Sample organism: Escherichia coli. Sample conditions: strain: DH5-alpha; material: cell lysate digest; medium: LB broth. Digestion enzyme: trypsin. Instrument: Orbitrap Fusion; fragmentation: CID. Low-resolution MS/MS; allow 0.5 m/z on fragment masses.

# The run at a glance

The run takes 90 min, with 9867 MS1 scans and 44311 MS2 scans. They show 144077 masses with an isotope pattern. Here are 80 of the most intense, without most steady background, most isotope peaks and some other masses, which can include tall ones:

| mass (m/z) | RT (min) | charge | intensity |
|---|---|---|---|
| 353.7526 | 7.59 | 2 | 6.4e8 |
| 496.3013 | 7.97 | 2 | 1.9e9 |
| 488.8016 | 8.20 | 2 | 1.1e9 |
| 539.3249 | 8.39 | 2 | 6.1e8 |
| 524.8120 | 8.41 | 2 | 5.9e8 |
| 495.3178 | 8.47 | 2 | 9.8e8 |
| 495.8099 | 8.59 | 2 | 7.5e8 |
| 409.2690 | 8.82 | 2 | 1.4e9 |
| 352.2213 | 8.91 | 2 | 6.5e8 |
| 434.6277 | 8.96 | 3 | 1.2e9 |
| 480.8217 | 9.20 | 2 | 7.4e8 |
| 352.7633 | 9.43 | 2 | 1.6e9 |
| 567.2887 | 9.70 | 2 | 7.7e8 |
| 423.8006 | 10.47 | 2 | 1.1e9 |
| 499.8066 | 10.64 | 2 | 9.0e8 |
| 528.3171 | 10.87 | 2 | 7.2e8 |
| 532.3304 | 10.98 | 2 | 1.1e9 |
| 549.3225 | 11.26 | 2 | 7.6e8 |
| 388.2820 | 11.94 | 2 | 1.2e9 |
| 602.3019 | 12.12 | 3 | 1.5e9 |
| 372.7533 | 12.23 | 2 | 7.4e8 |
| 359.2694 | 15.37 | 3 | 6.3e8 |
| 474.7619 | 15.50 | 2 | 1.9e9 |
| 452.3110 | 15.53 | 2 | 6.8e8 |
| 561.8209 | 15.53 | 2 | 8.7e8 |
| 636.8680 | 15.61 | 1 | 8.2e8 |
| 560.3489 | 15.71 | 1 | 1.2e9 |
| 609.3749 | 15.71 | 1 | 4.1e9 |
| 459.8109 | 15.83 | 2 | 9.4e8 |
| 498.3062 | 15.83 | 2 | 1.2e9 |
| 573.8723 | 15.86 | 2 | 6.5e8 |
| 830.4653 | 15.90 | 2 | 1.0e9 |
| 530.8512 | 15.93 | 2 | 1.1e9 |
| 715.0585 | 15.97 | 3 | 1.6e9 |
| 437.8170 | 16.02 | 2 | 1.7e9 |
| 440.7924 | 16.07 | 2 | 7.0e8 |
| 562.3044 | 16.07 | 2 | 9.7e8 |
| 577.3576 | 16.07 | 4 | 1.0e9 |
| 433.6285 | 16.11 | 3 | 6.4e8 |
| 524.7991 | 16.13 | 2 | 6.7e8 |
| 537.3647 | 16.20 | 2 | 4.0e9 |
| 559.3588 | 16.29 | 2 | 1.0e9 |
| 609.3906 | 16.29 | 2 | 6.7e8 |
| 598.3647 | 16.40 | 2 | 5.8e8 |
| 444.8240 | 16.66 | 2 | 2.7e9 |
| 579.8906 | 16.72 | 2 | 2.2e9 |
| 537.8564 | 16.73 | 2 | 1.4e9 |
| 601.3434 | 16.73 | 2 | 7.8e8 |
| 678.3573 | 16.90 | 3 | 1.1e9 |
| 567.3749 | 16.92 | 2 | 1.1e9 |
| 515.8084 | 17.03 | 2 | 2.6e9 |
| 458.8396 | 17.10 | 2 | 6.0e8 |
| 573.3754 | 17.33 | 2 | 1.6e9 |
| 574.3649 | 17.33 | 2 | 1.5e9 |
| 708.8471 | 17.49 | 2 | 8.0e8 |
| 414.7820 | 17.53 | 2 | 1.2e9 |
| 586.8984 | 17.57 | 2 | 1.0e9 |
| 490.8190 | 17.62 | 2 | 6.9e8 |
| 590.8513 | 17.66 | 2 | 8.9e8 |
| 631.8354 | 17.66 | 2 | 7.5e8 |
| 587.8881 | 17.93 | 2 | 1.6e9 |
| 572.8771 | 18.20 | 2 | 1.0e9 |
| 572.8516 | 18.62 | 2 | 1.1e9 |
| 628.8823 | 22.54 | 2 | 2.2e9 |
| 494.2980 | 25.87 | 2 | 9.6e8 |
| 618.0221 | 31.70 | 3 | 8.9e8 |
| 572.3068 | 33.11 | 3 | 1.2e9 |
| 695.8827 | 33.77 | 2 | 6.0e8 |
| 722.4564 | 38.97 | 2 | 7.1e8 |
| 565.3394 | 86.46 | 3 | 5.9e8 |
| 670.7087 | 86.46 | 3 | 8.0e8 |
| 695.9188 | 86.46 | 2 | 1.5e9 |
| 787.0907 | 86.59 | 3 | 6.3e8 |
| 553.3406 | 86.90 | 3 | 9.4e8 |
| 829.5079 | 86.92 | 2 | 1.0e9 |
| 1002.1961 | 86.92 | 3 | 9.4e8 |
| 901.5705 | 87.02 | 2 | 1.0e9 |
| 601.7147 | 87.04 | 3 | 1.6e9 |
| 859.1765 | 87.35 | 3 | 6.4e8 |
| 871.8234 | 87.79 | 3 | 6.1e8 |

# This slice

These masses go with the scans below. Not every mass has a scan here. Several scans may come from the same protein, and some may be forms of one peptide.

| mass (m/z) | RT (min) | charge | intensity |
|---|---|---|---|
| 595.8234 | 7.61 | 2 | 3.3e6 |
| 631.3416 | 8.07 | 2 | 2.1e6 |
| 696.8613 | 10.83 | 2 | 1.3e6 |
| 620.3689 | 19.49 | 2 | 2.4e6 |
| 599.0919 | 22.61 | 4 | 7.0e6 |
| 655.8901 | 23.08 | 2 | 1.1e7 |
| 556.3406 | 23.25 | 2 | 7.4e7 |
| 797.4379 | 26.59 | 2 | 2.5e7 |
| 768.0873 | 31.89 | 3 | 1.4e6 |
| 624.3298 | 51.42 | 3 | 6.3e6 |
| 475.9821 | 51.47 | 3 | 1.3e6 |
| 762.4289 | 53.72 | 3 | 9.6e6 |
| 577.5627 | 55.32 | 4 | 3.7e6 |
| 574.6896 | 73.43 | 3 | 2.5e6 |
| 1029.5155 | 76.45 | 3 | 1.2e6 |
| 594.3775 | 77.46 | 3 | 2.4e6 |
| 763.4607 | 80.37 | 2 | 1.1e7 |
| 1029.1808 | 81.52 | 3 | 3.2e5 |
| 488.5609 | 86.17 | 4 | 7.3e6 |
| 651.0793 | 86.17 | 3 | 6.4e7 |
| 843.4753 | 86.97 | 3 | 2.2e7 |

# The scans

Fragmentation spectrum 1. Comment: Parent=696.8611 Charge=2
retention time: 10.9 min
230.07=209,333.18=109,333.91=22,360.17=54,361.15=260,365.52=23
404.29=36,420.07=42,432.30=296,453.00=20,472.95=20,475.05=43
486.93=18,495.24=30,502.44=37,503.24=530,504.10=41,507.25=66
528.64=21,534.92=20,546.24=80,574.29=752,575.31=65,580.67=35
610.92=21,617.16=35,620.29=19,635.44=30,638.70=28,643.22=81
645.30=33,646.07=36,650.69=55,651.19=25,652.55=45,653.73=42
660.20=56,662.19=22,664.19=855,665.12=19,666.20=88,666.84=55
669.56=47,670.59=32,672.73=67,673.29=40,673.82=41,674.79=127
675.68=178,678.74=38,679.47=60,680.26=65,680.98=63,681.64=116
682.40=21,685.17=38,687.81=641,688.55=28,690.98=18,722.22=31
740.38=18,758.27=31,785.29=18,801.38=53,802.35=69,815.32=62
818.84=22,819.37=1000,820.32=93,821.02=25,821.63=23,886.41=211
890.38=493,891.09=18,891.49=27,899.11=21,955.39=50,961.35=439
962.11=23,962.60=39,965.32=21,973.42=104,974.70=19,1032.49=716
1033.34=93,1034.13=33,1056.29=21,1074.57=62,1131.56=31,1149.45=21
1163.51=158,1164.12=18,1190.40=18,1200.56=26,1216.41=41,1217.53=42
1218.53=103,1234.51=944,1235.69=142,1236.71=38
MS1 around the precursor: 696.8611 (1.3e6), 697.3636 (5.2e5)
Best candidate: [TMT6plex]-MAAAPSGASTGSR
Certainty: 99%
Explained peaks:
- a1, 333.18
- b1, 361.15
- a2, 404.29
- y4, 420.07
- b2, 432.30
- b3, 503.24
- b3 M+1, 504.10
- y5, 507.25
- a4, 546.24
- b4, 574.29
- b4 M+1, 575.31
- y7-H2O, 617.16
- a5, 643.22
- prec-H2O 2+, 687.81
- y8, 722.22
- b6-H2O, 740.38
- b6, 758.27
- y9-H2O, 801.38
- y9-NH3, 802.35
- b7, 815.32
- y9, 819.37
- y9 M+1, 820.32
- b8, 886.41
- y10, 890.38
- b9-H2O, 955.39
- y11, 961.35
- b9, 973.42
- y12, 1032.49
- y12 M+1, 1033.34
- b10, 1074.57
- b11, 1131.56
- b12-H2O, 1200.56
- b12, 1218.53

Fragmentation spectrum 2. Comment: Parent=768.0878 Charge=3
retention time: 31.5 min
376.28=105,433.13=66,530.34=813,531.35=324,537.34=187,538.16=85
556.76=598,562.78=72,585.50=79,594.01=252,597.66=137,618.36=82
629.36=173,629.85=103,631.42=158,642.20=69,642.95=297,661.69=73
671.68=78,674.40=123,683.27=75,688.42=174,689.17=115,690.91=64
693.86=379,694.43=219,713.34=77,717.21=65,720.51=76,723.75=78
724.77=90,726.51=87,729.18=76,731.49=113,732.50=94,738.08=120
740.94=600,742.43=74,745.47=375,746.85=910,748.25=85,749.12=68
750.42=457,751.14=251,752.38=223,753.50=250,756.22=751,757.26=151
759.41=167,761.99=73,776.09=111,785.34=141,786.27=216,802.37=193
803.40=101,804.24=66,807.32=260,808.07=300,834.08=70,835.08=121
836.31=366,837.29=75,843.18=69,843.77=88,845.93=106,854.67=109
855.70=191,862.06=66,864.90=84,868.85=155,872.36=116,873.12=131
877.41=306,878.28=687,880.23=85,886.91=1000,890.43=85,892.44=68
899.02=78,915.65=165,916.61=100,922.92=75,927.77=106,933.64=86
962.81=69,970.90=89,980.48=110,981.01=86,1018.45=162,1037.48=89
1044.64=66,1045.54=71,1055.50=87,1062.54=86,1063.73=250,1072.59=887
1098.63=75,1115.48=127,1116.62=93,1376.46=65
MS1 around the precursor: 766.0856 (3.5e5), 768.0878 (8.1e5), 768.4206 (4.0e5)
Best candidate: [TMT6plex]-GM[Oxidation]PLYEHIAELNGTPGK[TMT6plex] via the M+1 peak
Certainty: 95%
Explained peaks:
- y1, 376.28
- y2, 433.13
- y3, 530.34
- y3 M+1, 531.35
- b7 2+, 537.34
- b8 2+, 594.01
- b9 2+, 629.36
- y4, 631.42
- y11 2+, 683.27
- y5, 688.42
- b10 2+, 693.86
- y12 2+, 748.25
- b11 2+, 750.42
- prec-H2O 3+, 761.99
- y6, 802.37
- y6 M+1, 803.40
- b5 or b12 2+, 807.32
- b13 2+, 836.31
- b14 2+, 886.91
- y7, 915.65
- y7 M+1, 916.61
- y8, 1044.64
- a7, 1045.54
- b7-H2O, 1055.50
- y9-NH3, 1098.63
- y9, 1115.48
- y9 M+1, 1116.62

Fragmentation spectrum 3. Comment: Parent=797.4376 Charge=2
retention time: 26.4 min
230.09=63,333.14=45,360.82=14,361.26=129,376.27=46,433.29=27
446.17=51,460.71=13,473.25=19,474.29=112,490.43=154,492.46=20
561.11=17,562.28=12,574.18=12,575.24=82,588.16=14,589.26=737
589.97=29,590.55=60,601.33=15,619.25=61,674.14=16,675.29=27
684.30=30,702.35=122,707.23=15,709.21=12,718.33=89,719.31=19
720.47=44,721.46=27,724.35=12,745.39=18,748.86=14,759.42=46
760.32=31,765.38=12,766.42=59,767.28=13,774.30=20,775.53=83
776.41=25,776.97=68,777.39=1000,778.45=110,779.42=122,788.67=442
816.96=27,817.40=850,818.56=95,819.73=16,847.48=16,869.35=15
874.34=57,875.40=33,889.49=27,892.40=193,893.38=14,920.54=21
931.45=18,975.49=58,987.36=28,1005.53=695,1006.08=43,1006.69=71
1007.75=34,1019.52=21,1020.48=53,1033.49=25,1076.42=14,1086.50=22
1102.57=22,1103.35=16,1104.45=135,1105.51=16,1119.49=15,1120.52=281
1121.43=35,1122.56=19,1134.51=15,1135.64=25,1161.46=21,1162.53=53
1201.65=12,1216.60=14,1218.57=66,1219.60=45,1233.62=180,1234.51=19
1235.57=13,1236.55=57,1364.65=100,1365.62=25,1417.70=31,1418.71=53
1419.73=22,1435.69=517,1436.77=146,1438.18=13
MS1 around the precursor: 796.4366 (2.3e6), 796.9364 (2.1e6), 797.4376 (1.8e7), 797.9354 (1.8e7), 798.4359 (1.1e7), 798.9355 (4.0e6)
Best candidate: [TMT6plex]-MIDLDGTENK[TMT6plex]
Certainty: 99%
Explained peaks:
- a1, 333.14
- b1, 361.26
- y1, 376.27
- b2, 474.29
- y2, 490.43
- b3, 589.26
- y3, 619.25
- b4-H2O, 684.30
- b4, 702.35
- y4, 720.47
- y4 M+1, 721.46
- y5-H2O, 759.42
- y5, 777.39
- y5 M+1, 778.45
- prec-H2O 2+, 788.67
- b5, 817.40
- b5 M+1, 818.56
- y6, 892.40
- y6 M+1, 893.38
- b7, 975.49
- y7, 1005.53
- b8-H2O, 1086.50
- y8-H2O, 1102.57
- b8, 1104.45
- b8 M+1, 1105.51
- y8, 1120.52
- y8 M+1, 1121.43
- b9, 1218.57
- b9 M+1, 1219.60
- y9, 1233.62
- y9 M+1, 1234.51

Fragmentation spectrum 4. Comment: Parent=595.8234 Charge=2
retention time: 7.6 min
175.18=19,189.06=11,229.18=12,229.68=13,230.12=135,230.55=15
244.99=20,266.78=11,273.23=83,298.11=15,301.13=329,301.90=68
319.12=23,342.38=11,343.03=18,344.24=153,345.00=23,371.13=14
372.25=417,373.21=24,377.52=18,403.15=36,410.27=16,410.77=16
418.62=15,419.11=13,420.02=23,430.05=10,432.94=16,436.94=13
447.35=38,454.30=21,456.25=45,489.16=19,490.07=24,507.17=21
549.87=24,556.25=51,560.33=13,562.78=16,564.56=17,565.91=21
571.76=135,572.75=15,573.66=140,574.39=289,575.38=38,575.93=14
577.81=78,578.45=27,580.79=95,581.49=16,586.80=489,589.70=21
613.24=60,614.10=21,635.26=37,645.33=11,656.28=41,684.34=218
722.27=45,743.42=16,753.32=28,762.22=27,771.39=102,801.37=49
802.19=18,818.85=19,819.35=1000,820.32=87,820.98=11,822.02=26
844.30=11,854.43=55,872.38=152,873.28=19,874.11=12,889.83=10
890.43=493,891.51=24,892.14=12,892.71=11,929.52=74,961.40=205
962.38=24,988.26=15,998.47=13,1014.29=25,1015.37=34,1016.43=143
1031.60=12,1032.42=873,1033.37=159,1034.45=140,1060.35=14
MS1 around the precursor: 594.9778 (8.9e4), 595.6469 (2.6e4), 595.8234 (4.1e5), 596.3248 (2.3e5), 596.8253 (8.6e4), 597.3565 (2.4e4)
Against scan 1, the neutral mass is about 202.08 Da lighter. Shared peaks include that scan's y5, y8, y9 and y10. Moved by the same mass: that scan's b3 to 301.13 (b1 here), b4 to 372.25 (b2 here), b6 to 556.25 (b4 here), b7 to 613.24 (b5 here), b8 to 684.34 (b6 here).
Best candidate: [TMT6plex]-AAPSGASTGSR
Certainty: 99%
Explained peaks:
- a1, 273.23
- b1, 301.13
- y3, 319.12
- a2, 344.24
- b2, 372.25
- b2 M+1, 373.21
- y4-NH3, 403.15
- y5, 507.17
- b4, 556.25
- prec-H2O 2+, 586.80
- b5, 613.24
- b5 M+1, 614.10
- y7, 635.26
- b6, 684.34
- y8, 722.27
- b7-H2O, 753.32
- b7, 771.39
- y9-H2O, 801.37
- y9-H2O M+1, 802.19
- y9, 819.35
- y9 M+1, 820.32
- b8-H2O, 854.43
- b8, 872.38
- b8 M+1, 873.28
- y10, 890.43
- y10 M+1, 891.51
- b9, 929.52
- b10, 1016.43

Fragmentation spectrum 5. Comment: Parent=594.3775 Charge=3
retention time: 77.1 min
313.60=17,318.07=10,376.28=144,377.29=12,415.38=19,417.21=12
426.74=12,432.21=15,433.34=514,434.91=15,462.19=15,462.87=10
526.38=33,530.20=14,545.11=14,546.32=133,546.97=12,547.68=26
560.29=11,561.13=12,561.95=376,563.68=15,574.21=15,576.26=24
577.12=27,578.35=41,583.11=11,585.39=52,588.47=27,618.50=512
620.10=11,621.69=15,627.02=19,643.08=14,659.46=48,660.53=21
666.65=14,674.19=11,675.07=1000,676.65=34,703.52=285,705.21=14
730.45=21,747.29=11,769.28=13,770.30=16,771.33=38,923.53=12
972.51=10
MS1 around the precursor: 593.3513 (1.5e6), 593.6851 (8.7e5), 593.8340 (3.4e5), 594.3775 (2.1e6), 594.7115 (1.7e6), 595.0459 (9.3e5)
Best candidate: [TMT6plex]-AAVNGPIAQALIGK[TMT6plex]
Certainty: 99%
Explained peaks:
- y1, 376.28
- y1 M+1, 377.29
- y2, 433.34
- b9 2+, 526.38
- y3, 546.32
- b10 2+, 561.95
- b4, 585.39
- prec-H2O 3+, 588.47
- b11 2+, 618.50
- y4, 659.46
- y4 M+1, 660.53
- b12 2+, 675.07
- b13 2+, 703.52
- y5, 730.45

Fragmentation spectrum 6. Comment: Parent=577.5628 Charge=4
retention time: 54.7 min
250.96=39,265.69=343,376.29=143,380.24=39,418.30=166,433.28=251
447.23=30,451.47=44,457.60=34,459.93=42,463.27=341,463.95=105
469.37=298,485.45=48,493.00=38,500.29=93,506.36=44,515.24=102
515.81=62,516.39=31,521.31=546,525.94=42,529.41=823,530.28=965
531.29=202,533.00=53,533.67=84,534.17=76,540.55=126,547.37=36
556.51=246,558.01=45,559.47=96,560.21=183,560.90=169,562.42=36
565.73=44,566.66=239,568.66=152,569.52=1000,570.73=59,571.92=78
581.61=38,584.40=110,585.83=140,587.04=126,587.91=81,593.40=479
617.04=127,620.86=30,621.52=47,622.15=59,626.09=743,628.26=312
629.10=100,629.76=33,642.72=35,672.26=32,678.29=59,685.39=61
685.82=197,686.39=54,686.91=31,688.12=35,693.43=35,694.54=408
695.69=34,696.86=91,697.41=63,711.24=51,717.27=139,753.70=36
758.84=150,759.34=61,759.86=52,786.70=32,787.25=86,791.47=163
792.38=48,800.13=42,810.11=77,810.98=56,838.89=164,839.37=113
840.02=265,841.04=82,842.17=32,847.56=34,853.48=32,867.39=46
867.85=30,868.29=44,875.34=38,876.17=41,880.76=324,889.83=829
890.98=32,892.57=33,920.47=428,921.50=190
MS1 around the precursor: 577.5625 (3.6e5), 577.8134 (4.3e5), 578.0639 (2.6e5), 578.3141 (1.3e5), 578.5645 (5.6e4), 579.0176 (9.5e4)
Best candidate: [TMT6plex]-GMPLYEHIAELNGTPGK[TMT6plex] + a sodium ion in place of a proton (+21.982 Da) (site open)
Certainty: 90%
Explained peaks:
- y3 2+, 265.69
- y1, 376.29
- b2, 418.30
- y2, 433.28
- y11 3+, 463.27
- b3, 515.24
- b7 2+, 529.41
- y3, 530.28
- y3 M+1, 531.29
- y8 2+, 533.67
- y9 2+, 569.52
- b8 2+, 585.83
- y10 2+, 626.09
- b4, 628.26
- b4 M+1, 629.10
- y11 2+, 694.54
- b10 2+, 696.86
- y12 2+, 758.84
- b5, 791.47
- b5 M+1, 792.38
- b13 2+, 838.89
- b14 2+, 889.83
- b6, 920.47
- b6 M+1, 921.50

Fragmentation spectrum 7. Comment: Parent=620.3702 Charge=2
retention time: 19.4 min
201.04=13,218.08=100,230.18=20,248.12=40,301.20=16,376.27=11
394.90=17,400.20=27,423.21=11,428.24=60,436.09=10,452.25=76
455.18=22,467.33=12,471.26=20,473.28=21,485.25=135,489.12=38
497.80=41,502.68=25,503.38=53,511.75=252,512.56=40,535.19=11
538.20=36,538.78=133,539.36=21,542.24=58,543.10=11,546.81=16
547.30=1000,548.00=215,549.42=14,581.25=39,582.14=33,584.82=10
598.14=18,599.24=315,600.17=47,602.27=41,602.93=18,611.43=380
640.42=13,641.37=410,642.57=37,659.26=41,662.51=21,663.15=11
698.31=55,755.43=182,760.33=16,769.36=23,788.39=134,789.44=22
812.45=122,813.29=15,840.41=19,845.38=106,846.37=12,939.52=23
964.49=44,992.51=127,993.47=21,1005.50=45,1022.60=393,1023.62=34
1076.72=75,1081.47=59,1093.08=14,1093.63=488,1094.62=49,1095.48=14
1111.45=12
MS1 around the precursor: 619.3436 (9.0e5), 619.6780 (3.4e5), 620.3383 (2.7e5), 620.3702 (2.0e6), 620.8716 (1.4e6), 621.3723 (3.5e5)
Best candidate: [TMT6plex]-AVAAVNGPIAQ
Certainty: 99%
Explained peaks:
- y2, 218.08
- b2, 400.20
- y4, 428.24
- b3, 471.26
- y5, 485.25
- b4, 542.24
- b4 M+1, 543.10
- y6-H2O, 581.25
- y6, 599.24
- y6 M+1, 600.17
- prec-H2O 2+, 611.43
- b5, 641.37
- b5 M+1, 642.57
- y7, 698.31
- b6, 755.43
- y8, 769.36
- b7, 812.45
- b7 M+1, 813.29
- y10, 939.52
- b9-NH3, 1005.50
- b9, 1022.60
- b9 M+1, 1023.62
- b10-NH3, 1076.72
- b10, 1093.63
- b10 M+1, 1094.62

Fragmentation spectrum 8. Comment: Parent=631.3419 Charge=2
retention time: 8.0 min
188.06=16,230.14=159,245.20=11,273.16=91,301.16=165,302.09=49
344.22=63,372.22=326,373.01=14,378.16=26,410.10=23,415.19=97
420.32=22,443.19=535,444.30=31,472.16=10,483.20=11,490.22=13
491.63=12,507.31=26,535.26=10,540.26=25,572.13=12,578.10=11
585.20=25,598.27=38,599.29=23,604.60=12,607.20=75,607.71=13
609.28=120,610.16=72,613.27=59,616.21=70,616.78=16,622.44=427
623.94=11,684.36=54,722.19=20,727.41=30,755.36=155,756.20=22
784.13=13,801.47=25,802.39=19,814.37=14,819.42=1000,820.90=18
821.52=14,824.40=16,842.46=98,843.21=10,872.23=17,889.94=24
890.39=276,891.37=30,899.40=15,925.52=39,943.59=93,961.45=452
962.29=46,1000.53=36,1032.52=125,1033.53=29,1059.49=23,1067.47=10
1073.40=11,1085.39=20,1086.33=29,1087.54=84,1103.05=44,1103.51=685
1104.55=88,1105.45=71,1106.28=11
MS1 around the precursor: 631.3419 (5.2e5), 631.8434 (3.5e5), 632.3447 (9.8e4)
Compared with scan 4, the neutral mass is about 71.04 Da heavier. Recurring here: scan 4's b1, b2, y5, y8, y9 and y10. Moved by the same mass: that scan's b5 to 684.36 (b6 here), b6 to 755.36 (b7 here), b7 to 842.46 (b8 here), b8 to 943.59 (b9 here), b9 to 1000.53 (b10 here).
Best candidate: [TMT6plex]-AAAPSGASTGSR
Certainty: 99%
Explained peaks:
- a1, 273.16
- b1, 301.16
- a2, 344.22
- b2, 372.22
- y9 2+, 410.10
- a3, 415.19
- y4, 420.32
- b3, 443.19
- b3 M+1, 444.30
- y5, 507.31
- b4, 540.26
- b5-H2O, 609.28
- prec-H2O 2+, 622.44
- b6, 684.36
- y8, 722.19
- a7, 727.41
- b7, 755.36
- b7 M+1, 756.20
- y9-H2O, 801.47
- y9, 819.42
- b8, 842.46
- y10, 890.39
- y10 M+1, 891.37
- b9-H2O, 925.52
- b9, 943.59
- y11, 961.45
- y11 M+1, 962.29
- b10, 1000.53
- b11, 1087.54

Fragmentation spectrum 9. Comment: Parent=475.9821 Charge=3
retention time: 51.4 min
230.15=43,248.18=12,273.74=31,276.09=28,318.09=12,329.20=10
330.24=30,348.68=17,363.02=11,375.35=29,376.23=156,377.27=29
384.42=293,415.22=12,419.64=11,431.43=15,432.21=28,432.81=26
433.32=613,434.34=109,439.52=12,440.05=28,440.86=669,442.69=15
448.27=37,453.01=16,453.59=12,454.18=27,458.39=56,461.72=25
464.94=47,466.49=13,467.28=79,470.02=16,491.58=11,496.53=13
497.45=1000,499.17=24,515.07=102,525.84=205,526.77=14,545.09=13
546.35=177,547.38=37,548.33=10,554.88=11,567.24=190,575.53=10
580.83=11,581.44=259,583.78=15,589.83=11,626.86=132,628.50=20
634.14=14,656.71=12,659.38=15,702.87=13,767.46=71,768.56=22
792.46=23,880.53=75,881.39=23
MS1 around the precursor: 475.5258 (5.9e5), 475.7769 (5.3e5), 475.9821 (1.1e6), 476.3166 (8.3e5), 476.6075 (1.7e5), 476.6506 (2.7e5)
Compared with scan 5, this peptide measures about 355.19 Da lighter. Recurring here: that scan's y1, y2 and y3. Shifted by that mass, divided by the ion's charge: that scan's b10 2+ to 384.42 (b6 2+ here), b11 2+ to 440.86 (b7 2+ here), b12 2+ to 497.45 (b8 2+ here), b13 2+ to 525.84 (b9 2+ here).
Best candidate: [TMT6plex]-GPIAQALIGK[TMT6plex]
Certainty: 99%
Explained peaks:
- y3 2+, 273.74
- y4 2+, 330.24
- b6-H2O 2+, 375.35
- y1, 376.23
- y1 M+1, 377.27
- b6 2+, 384.42
- y2, 433.32
- y2 M+1, 434.34
- b7 2+, 440.86
- b8 2+, 497.45
- b9 2+, 525.84
- y3, 546.35
- y3 M+1, 547.38
- b6, 767.46
- b6 M+1, 768.56
- b7, 880.53
- b7 M+1, 881.39

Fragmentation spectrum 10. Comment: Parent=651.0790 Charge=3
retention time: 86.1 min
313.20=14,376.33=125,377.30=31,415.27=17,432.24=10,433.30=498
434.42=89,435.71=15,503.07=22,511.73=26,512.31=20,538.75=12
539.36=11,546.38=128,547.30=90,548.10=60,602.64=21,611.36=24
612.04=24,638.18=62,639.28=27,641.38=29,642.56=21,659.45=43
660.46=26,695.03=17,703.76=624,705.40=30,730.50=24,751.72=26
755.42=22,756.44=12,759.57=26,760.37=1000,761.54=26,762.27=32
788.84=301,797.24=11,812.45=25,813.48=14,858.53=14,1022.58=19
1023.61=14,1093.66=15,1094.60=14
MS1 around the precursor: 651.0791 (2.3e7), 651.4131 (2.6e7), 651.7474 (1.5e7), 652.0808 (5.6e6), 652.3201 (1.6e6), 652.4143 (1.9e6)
Compared with scan 5, the neutral mass is about 170.10 Da heavier. Shared peaks include scan 5's y1, y2, y3, y4 and y5. Moved by the same mass, divided by the ion's charge: that scan's b4 to 755.42 (b6 here), b9 2+ to 611.36 (b11 2+ here), b11 2+ to 703.76 (b13 2+ here), b12 2+ to 760.37 (b14 2+ here), b13 2+ to 788.84 (b15 2+ here).
Best candidate: [TMT6plex]-AVAAVNGPIAQALIGK[TMT6plex]
Certainty: 99%
Explained peaks:
- y1, 376.33
- y1 M+1, 377.30
- y2, 433.30
- y2 M+1, 434.42
- b9 2+, 511.73
- y3, 546.38
- b11 2+, 611.36
- b5, 641.38
- y4, 659.45
- b13 2+, 703.76
- y12 2+, 705.40
- y5, 730.50
- b6, 755.42
- b6 M+1, 756.44
- b14 2+, 760.37
- b15 2+, 788.84
- b7, 812.45
- b7 M+1, 813.48
- b9, 1022.58
- b9 M+1, 1023.61
- b10, 1093.66

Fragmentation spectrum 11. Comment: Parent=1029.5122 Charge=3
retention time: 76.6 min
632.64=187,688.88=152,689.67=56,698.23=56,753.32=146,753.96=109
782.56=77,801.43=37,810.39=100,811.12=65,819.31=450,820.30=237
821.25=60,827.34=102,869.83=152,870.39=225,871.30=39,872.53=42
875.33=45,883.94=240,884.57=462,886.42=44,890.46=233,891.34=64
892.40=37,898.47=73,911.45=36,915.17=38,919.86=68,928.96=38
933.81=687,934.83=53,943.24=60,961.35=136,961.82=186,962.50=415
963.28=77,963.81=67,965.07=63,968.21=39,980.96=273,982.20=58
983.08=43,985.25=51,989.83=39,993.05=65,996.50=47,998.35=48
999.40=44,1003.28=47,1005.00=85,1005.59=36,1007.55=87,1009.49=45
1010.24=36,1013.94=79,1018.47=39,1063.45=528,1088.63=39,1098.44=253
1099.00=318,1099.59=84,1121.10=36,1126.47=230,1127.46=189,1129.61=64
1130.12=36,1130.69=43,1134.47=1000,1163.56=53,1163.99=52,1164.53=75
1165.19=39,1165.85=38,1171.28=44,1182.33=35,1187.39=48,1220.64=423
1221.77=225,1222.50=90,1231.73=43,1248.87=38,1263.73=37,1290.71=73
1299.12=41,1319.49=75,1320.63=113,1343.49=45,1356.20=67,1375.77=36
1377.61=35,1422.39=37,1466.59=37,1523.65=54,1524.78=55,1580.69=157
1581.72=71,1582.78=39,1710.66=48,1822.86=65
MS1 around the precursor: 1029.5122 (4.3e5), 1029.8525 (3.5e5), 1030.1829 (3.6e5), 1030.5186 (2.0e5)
Best candidate: no reliable match

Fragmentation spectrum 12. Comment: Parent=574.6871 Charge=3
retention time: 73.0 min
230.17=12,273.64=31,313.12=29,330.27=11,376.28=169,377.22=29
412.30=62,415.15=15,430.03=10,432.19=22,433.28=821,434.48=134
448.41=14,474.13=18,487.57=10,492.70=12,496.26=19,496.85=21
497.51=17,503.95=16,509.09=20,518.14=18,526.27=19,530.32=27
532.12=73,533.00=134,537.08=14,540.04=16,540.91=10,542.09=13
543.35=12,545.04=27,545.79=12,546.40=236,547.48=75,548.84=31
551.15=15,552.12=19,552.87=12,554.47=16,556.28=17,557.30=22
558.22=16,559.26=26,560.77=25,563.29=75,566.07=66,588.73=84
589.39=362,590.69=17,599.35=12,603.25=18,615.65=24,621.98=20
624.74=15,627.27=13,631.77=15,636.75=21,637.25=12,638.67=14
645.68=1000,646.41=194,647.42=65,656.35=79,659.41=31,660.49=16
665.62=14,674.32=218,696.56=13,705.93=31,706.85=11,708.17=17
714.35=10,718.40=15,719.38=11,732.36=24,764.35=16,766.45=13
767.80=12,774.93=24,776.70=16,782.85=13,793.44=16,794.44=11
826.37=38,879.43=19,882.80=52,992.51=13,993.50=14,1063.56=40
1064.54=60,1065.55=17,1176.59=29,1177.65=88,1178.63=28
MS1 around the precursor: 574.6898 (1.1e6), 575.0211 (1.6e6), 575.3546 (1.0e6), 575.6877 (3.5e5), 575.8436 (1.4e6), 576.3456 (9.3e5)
Relative to scan 10, this peptide measures about 229.18 Da lighter. Recurring here: scan 10's y1, y2, y3 and y4. Moved by the same mass, divided by the ion's charge: that scan's b5 to 412.30, b11 2+ to 496.85, b13 2+ to 588.73, b14 2+ to 645.68, b15 2+ to 674.32.
Best candidate: AVAAVNGPIAQALIGK[TMT6plex]
Certainty: 99%
Explained peaks:
- b4, 313.12
- y1, 376.28
- y1 M+1, 377.22
- b5, 412.30
- y2, 433.28
- b11 2+, 496.85
- y3, 546.40
- y3 M+1, 547.48
- b13 2+, 588.73
- b14 2+, 645.68
- y4, 659.41
- y4 M+1, 660.49
- b15 2+, 674.32
- b12, 1063.56
- b13, 1176.59

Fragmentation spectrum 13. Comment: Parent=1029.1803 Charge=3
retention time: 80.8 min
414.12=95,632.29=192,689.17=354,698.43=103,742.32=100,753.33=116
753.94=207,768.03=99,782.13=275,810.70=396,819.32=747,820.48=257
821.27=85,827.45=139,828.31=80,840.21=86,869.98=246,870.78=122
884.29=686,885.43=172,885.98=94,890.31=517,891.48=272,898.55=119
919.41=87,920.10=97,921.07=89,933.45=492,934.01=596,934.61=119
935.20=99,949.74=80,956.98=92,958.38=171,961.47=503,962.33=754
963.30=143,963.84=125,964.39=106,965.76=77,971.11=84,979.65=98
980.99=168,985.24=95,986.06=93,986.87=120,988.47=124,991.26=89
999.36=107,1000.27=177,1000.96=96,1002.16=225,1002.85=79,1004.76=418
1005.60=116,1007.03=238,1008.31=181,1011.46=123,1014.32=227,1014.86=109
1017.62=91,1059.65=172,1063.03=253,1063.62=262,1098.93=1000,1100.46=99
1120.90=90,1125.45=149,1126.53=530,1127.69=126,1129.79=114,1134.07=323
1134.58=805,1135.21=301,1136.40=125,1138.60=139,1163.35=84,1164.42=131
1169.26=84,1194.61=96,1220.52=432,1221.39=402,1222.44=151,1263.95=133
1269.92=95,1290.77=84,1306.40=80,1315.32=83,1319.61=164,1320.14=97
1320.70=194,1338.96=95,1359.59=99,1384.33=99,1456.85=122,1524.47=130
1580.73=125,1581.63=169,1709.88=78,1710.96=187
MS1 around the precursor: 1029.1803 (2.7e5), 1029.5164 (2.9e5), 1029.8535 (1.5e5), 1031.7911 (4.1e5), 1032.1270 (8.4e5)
Against scan 1, the neutral mass is about 1692.81 Da heavier. The peaks in common include scan 1's y9, y10 and y11.
Best candidate: [TMT6plex]-GNPTVEAEVHLEGGFVGMAAAPSGASTGSR
Certainty: 99%
Explained peaks:
- b10 2+, 632.29
- b11 2+, 689.17
- b5, 698.43
- b12 2+ or y17-H2O 2+, 753.33
- b14 2+, 810.70
- y9, 819.32
- y9 M+1, 820.48
- b6, 827.45
- b6 M+1, 828.31
- b15 2+, 884.29
- y10, 890.31
- y10 M+1, 891.48
- b7, 898.55
- b16 2+, 933.45
- y11, 961.47
- b17 2+, 962.33
- b19 2+, 1063.03
- b20 2+, 1098.93
- b9, 1126.53
- b9 M+1, 1127.69
- b21 2+, 1134.07
- y13, 1163.35
- y25 2+, 1194.61
- y14, 1220.52
- y14 M+1, 1221.39
- y15, 1319.61
- b27 2+, 1384.33
- y18, 1580.73
- y19, 1709.88

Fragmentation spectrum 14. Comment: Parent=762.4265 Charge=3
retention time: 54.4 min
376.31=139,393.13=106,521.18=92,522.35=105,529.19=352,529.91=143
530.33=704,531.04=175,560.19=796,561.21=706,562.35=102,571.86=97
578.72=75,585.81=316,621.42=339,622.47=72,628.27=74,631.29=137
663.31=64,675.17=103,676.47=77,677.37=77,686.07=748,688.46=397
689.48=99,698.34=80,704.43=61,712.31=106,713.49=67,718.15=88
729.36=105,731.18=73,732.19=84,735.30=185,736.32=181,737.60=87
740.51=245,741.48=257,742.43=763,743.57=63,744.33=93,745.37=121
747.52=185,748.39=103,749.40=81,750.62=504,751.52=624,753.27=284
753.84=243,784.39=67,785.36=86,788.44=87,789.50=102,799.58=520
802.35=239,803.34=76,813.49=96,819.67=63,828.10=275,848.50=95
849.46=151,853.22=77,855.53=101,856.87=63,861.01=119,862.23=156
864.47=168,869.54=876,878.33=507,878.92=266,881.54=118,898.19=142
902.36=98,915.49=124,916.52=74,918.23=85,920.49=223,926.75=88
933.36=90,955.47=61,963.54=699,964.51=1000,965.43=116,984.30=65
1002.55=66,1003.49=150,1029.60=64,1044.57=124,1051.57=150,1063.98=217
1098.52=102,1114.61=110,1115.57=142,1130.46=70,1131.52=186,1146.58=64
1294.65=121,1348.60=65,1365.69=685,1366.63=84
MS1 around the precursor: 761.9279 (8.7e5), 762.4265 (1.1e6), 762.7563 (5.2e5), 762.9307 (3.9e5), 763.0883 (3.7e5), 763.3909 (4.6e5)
Against scan 6, the neutral mass is about 21.96 Da lighter. Recurring here: scan 6's b4, b6, b7 2+, b8 2+, y1 and y3. Shifted by that mass, divided by the ion's charge: that scan's b10 2+ to 686.07, b13 2+ to 828.10.
Best candidate: [TMT6plex]-GMPLYEHIAELNGTPGK[TMT6plex]
Certainty: 99%
Explained peaks:
- y1, 376.31
- b7 2+, 529.19
- y3, 530.33
- b8 2+, 585.81
- b9 2+, 621.42
- b4, 628.27
- y4, 631.29
- b10 2+, 686.07
- y5, 688.46
- y5 M+1, 689.48
- b11 2+, 742.43
- y6-H2O, 784.39
- b12 2+, 799.58
- y6, 802.35
- y6 M+1, 803.34
- b13 2+, 828.10
- b14-H2O 2+, 869.54
- b14 2+, 878.33
- b6-H2O, 902.36
- y7, 915.49
- y7 M+1, 916.52
- b6, 920.49
- b16 2+, 955.47
- a7, 1029.60
- y8, 1044.57
- y9, 1115.57
- y11, 1365.69
- y11 M+1, 1366.63

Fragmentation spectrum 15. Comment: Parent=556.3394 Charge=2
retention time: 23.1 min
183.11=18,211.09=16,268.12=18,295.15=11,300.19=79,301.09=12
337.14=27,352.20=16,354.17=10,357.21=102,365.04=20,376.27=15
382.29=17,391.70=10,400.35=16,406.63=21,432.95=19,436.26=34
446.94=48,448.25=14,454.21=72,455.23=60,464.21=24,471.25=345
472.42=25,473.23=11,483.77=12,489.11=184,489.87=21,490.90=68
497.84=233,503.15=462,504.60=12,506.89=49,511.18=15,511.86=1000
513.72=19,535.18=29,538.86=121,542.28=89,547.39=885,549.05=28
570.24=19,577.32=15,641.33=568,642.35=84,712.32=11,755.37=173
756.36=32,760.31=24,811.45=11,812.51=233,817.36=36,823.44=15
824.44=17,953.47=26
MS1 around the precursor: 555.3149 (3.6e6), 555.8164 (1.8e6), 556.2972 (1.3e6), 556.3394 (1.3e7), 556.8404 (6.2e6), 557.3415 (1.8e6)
Against scan 7, the neutral mass is about 128.06 Da lighter. Recurring here: that scan's b4, b6 and b7. Shifted by that mass: scan 7's y4 to 300.19 (y3 here), y5 to 357.21 (y4 here), y8 to 641.33 (y7 here).
Best candidate: [TMT6plex]-AVAAVNGPIA
Certainty: 99%
Explained peaks:
- y3, 300.19
- y4, 357.21
- y5-NH3, 454.21
- y5 or b3, 471.25
- b4, 542.28
- prec-H2O 2+, 547.39
- y7, 641.33
- y7 M+1, 642.35
- b6, 755.37
- b6 M+1, 756.36
- b7, 812.51

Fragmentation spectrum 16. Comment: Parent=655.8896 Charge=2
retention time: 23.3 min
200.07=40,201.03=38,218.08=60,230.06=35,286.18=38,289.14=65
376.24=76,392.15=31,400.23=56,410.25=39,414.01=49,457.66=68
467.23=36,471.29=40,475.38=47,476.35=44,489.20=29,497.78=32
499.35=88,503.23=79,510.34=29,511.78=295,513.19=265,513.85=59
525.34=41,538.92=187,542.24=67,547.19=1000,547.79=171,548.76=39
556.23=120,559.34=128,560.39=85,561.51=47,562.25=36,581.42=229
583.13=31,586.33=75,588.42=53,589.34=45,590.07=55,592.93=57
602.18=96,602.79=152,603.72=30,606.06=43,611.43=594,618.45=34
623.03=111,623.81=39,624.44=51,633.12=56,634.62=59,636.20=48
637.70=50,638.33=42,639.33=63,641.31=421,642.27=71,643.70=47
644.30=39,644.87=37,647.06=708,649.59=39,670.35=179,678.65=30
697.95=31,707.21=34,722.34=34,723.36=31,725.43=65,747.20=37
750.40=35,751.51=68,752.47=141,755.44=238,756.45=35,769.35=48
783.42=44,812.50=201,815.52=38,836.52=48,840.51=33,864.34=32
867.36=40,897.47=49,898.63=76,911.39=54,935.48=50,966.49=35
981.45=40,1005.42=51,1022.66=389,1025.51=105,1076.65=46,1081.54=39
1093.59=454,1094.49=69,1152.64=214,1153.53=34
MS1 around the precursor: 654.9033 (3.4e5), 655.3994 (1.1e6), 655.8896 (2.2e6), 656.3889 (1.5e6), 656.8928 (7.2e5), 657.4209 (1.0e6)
Against scan 7, this peptide measures about 71.04 Da heavier. The peaks in common include that scan's b2, b3, b5, b6, b7, b9 and b10. Shifted by that mass: scan 7's y2 to 289.14 (y3 here), y4 to 499.35 (y5 here), y5 to 556.23 (y6 here), y6 to 670.35 (y7 here), y7 to 769.35 (y8 here).
Best candidate: [TMT6plex]-AVAAVNGPIAQA
Certainty: 99%
Explained peaks:
- y2-H2O, 200.07
- y2, 218.08
- y3, 289.14
- b2, 400.23
- b3, 471.29
- y5, 499.35
- y6, 556.23
- b5, 641.31
- b5 M+1, 642.27
- prec-H2O 2+, 647.06
- y7, 670.35
- y8-NH3, 752.47
- b6, 755.44
- b6 M+1, 756.45
- y8, 769.35
- b7, 812.50
- y9, 840.51
- y10, 911.39
- b9, 1022.66
- b10-NH3, 1076.65
- b10, 1093.59
- b10 M+1, 1094.49

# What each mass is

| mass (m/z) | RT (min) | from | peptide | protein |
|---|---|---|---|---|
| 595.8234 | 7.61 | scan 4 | [TMT6plex]-AAPSGASTGSR | eno |
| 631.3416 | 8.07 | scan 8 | [TMT6plex]-AAAPSGASTGSR | eno |
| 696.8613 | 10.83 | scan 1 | [TMT6plex]-MAAAPSGASTGSR | eno |
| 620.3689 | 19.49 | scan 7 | [TMT6plex]-AVAAVNGPIAQ | eno |
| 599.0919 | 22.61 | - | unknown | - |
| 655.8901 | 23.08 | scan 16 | [TMT6plex]-AVAAVNGPIAQA | eno |
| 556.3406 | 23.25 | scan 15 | [TMT6plex]-AVAAVNGPIA | eno |
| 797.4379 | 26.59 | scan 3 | [TMT6plex]-MIDLDGTENK[TMT6plex] | eno |
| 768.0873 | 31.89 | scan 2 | [TMT6plex]-GM[Oxidation]PLYEHIAELNGTPGK[TMT6plex] via the M+1 peak | eno |
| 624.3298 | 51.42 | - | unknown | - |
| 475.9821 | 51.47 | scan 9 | [TMT6plex]-GPIAQALIGK[TMT6plex] | eno |
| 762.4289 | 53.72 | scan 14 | [TMT6plex]-GMPLYEHIAELNGTPGK[TMT6plex] | eno |
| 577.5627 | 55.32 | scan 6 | [TMT6plex]-GMPLYEHIAELNGTPGK[TMT6plex] + a sodium ion in place of a proton (+21.982 Da) (site open) | eno |
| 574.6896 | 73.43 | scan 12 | AVAAVNGPIAQALIGK[TMT6plex] | eno |
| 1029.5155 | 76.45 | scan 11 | unknown | - |
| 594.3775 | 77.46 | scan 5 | [TMT6plex]-AAVNGPIAQALIGK[TMT6plex] | eno |
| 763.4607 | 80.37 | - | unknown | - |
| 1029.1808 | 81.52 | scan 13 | [TMT6plex]-GNPTVEAEVHLEGGFVGMAAAPSGASTGSR | eno |
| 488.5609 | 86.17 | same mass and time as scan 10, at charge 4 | [TMT6plex]-AVAAVNGPIAQALIGK[TMT6plex] | eno |
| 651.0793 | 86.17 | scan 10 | [TMT6plex]-AVAAVNGPIAQALIGK[TMT6plex] | eno |
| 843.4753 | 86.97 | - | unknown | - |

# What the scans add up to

- Scans 1, 2, 3, 4, 5, 6, 7, 8, 9, 10, 12, 13, 14, 15 and 16: 12 peptides of Enolase (eno, P0A6Q1). These scans cover residues 17-46, 67-82, 94-103 and 127-143 of its 432 residues.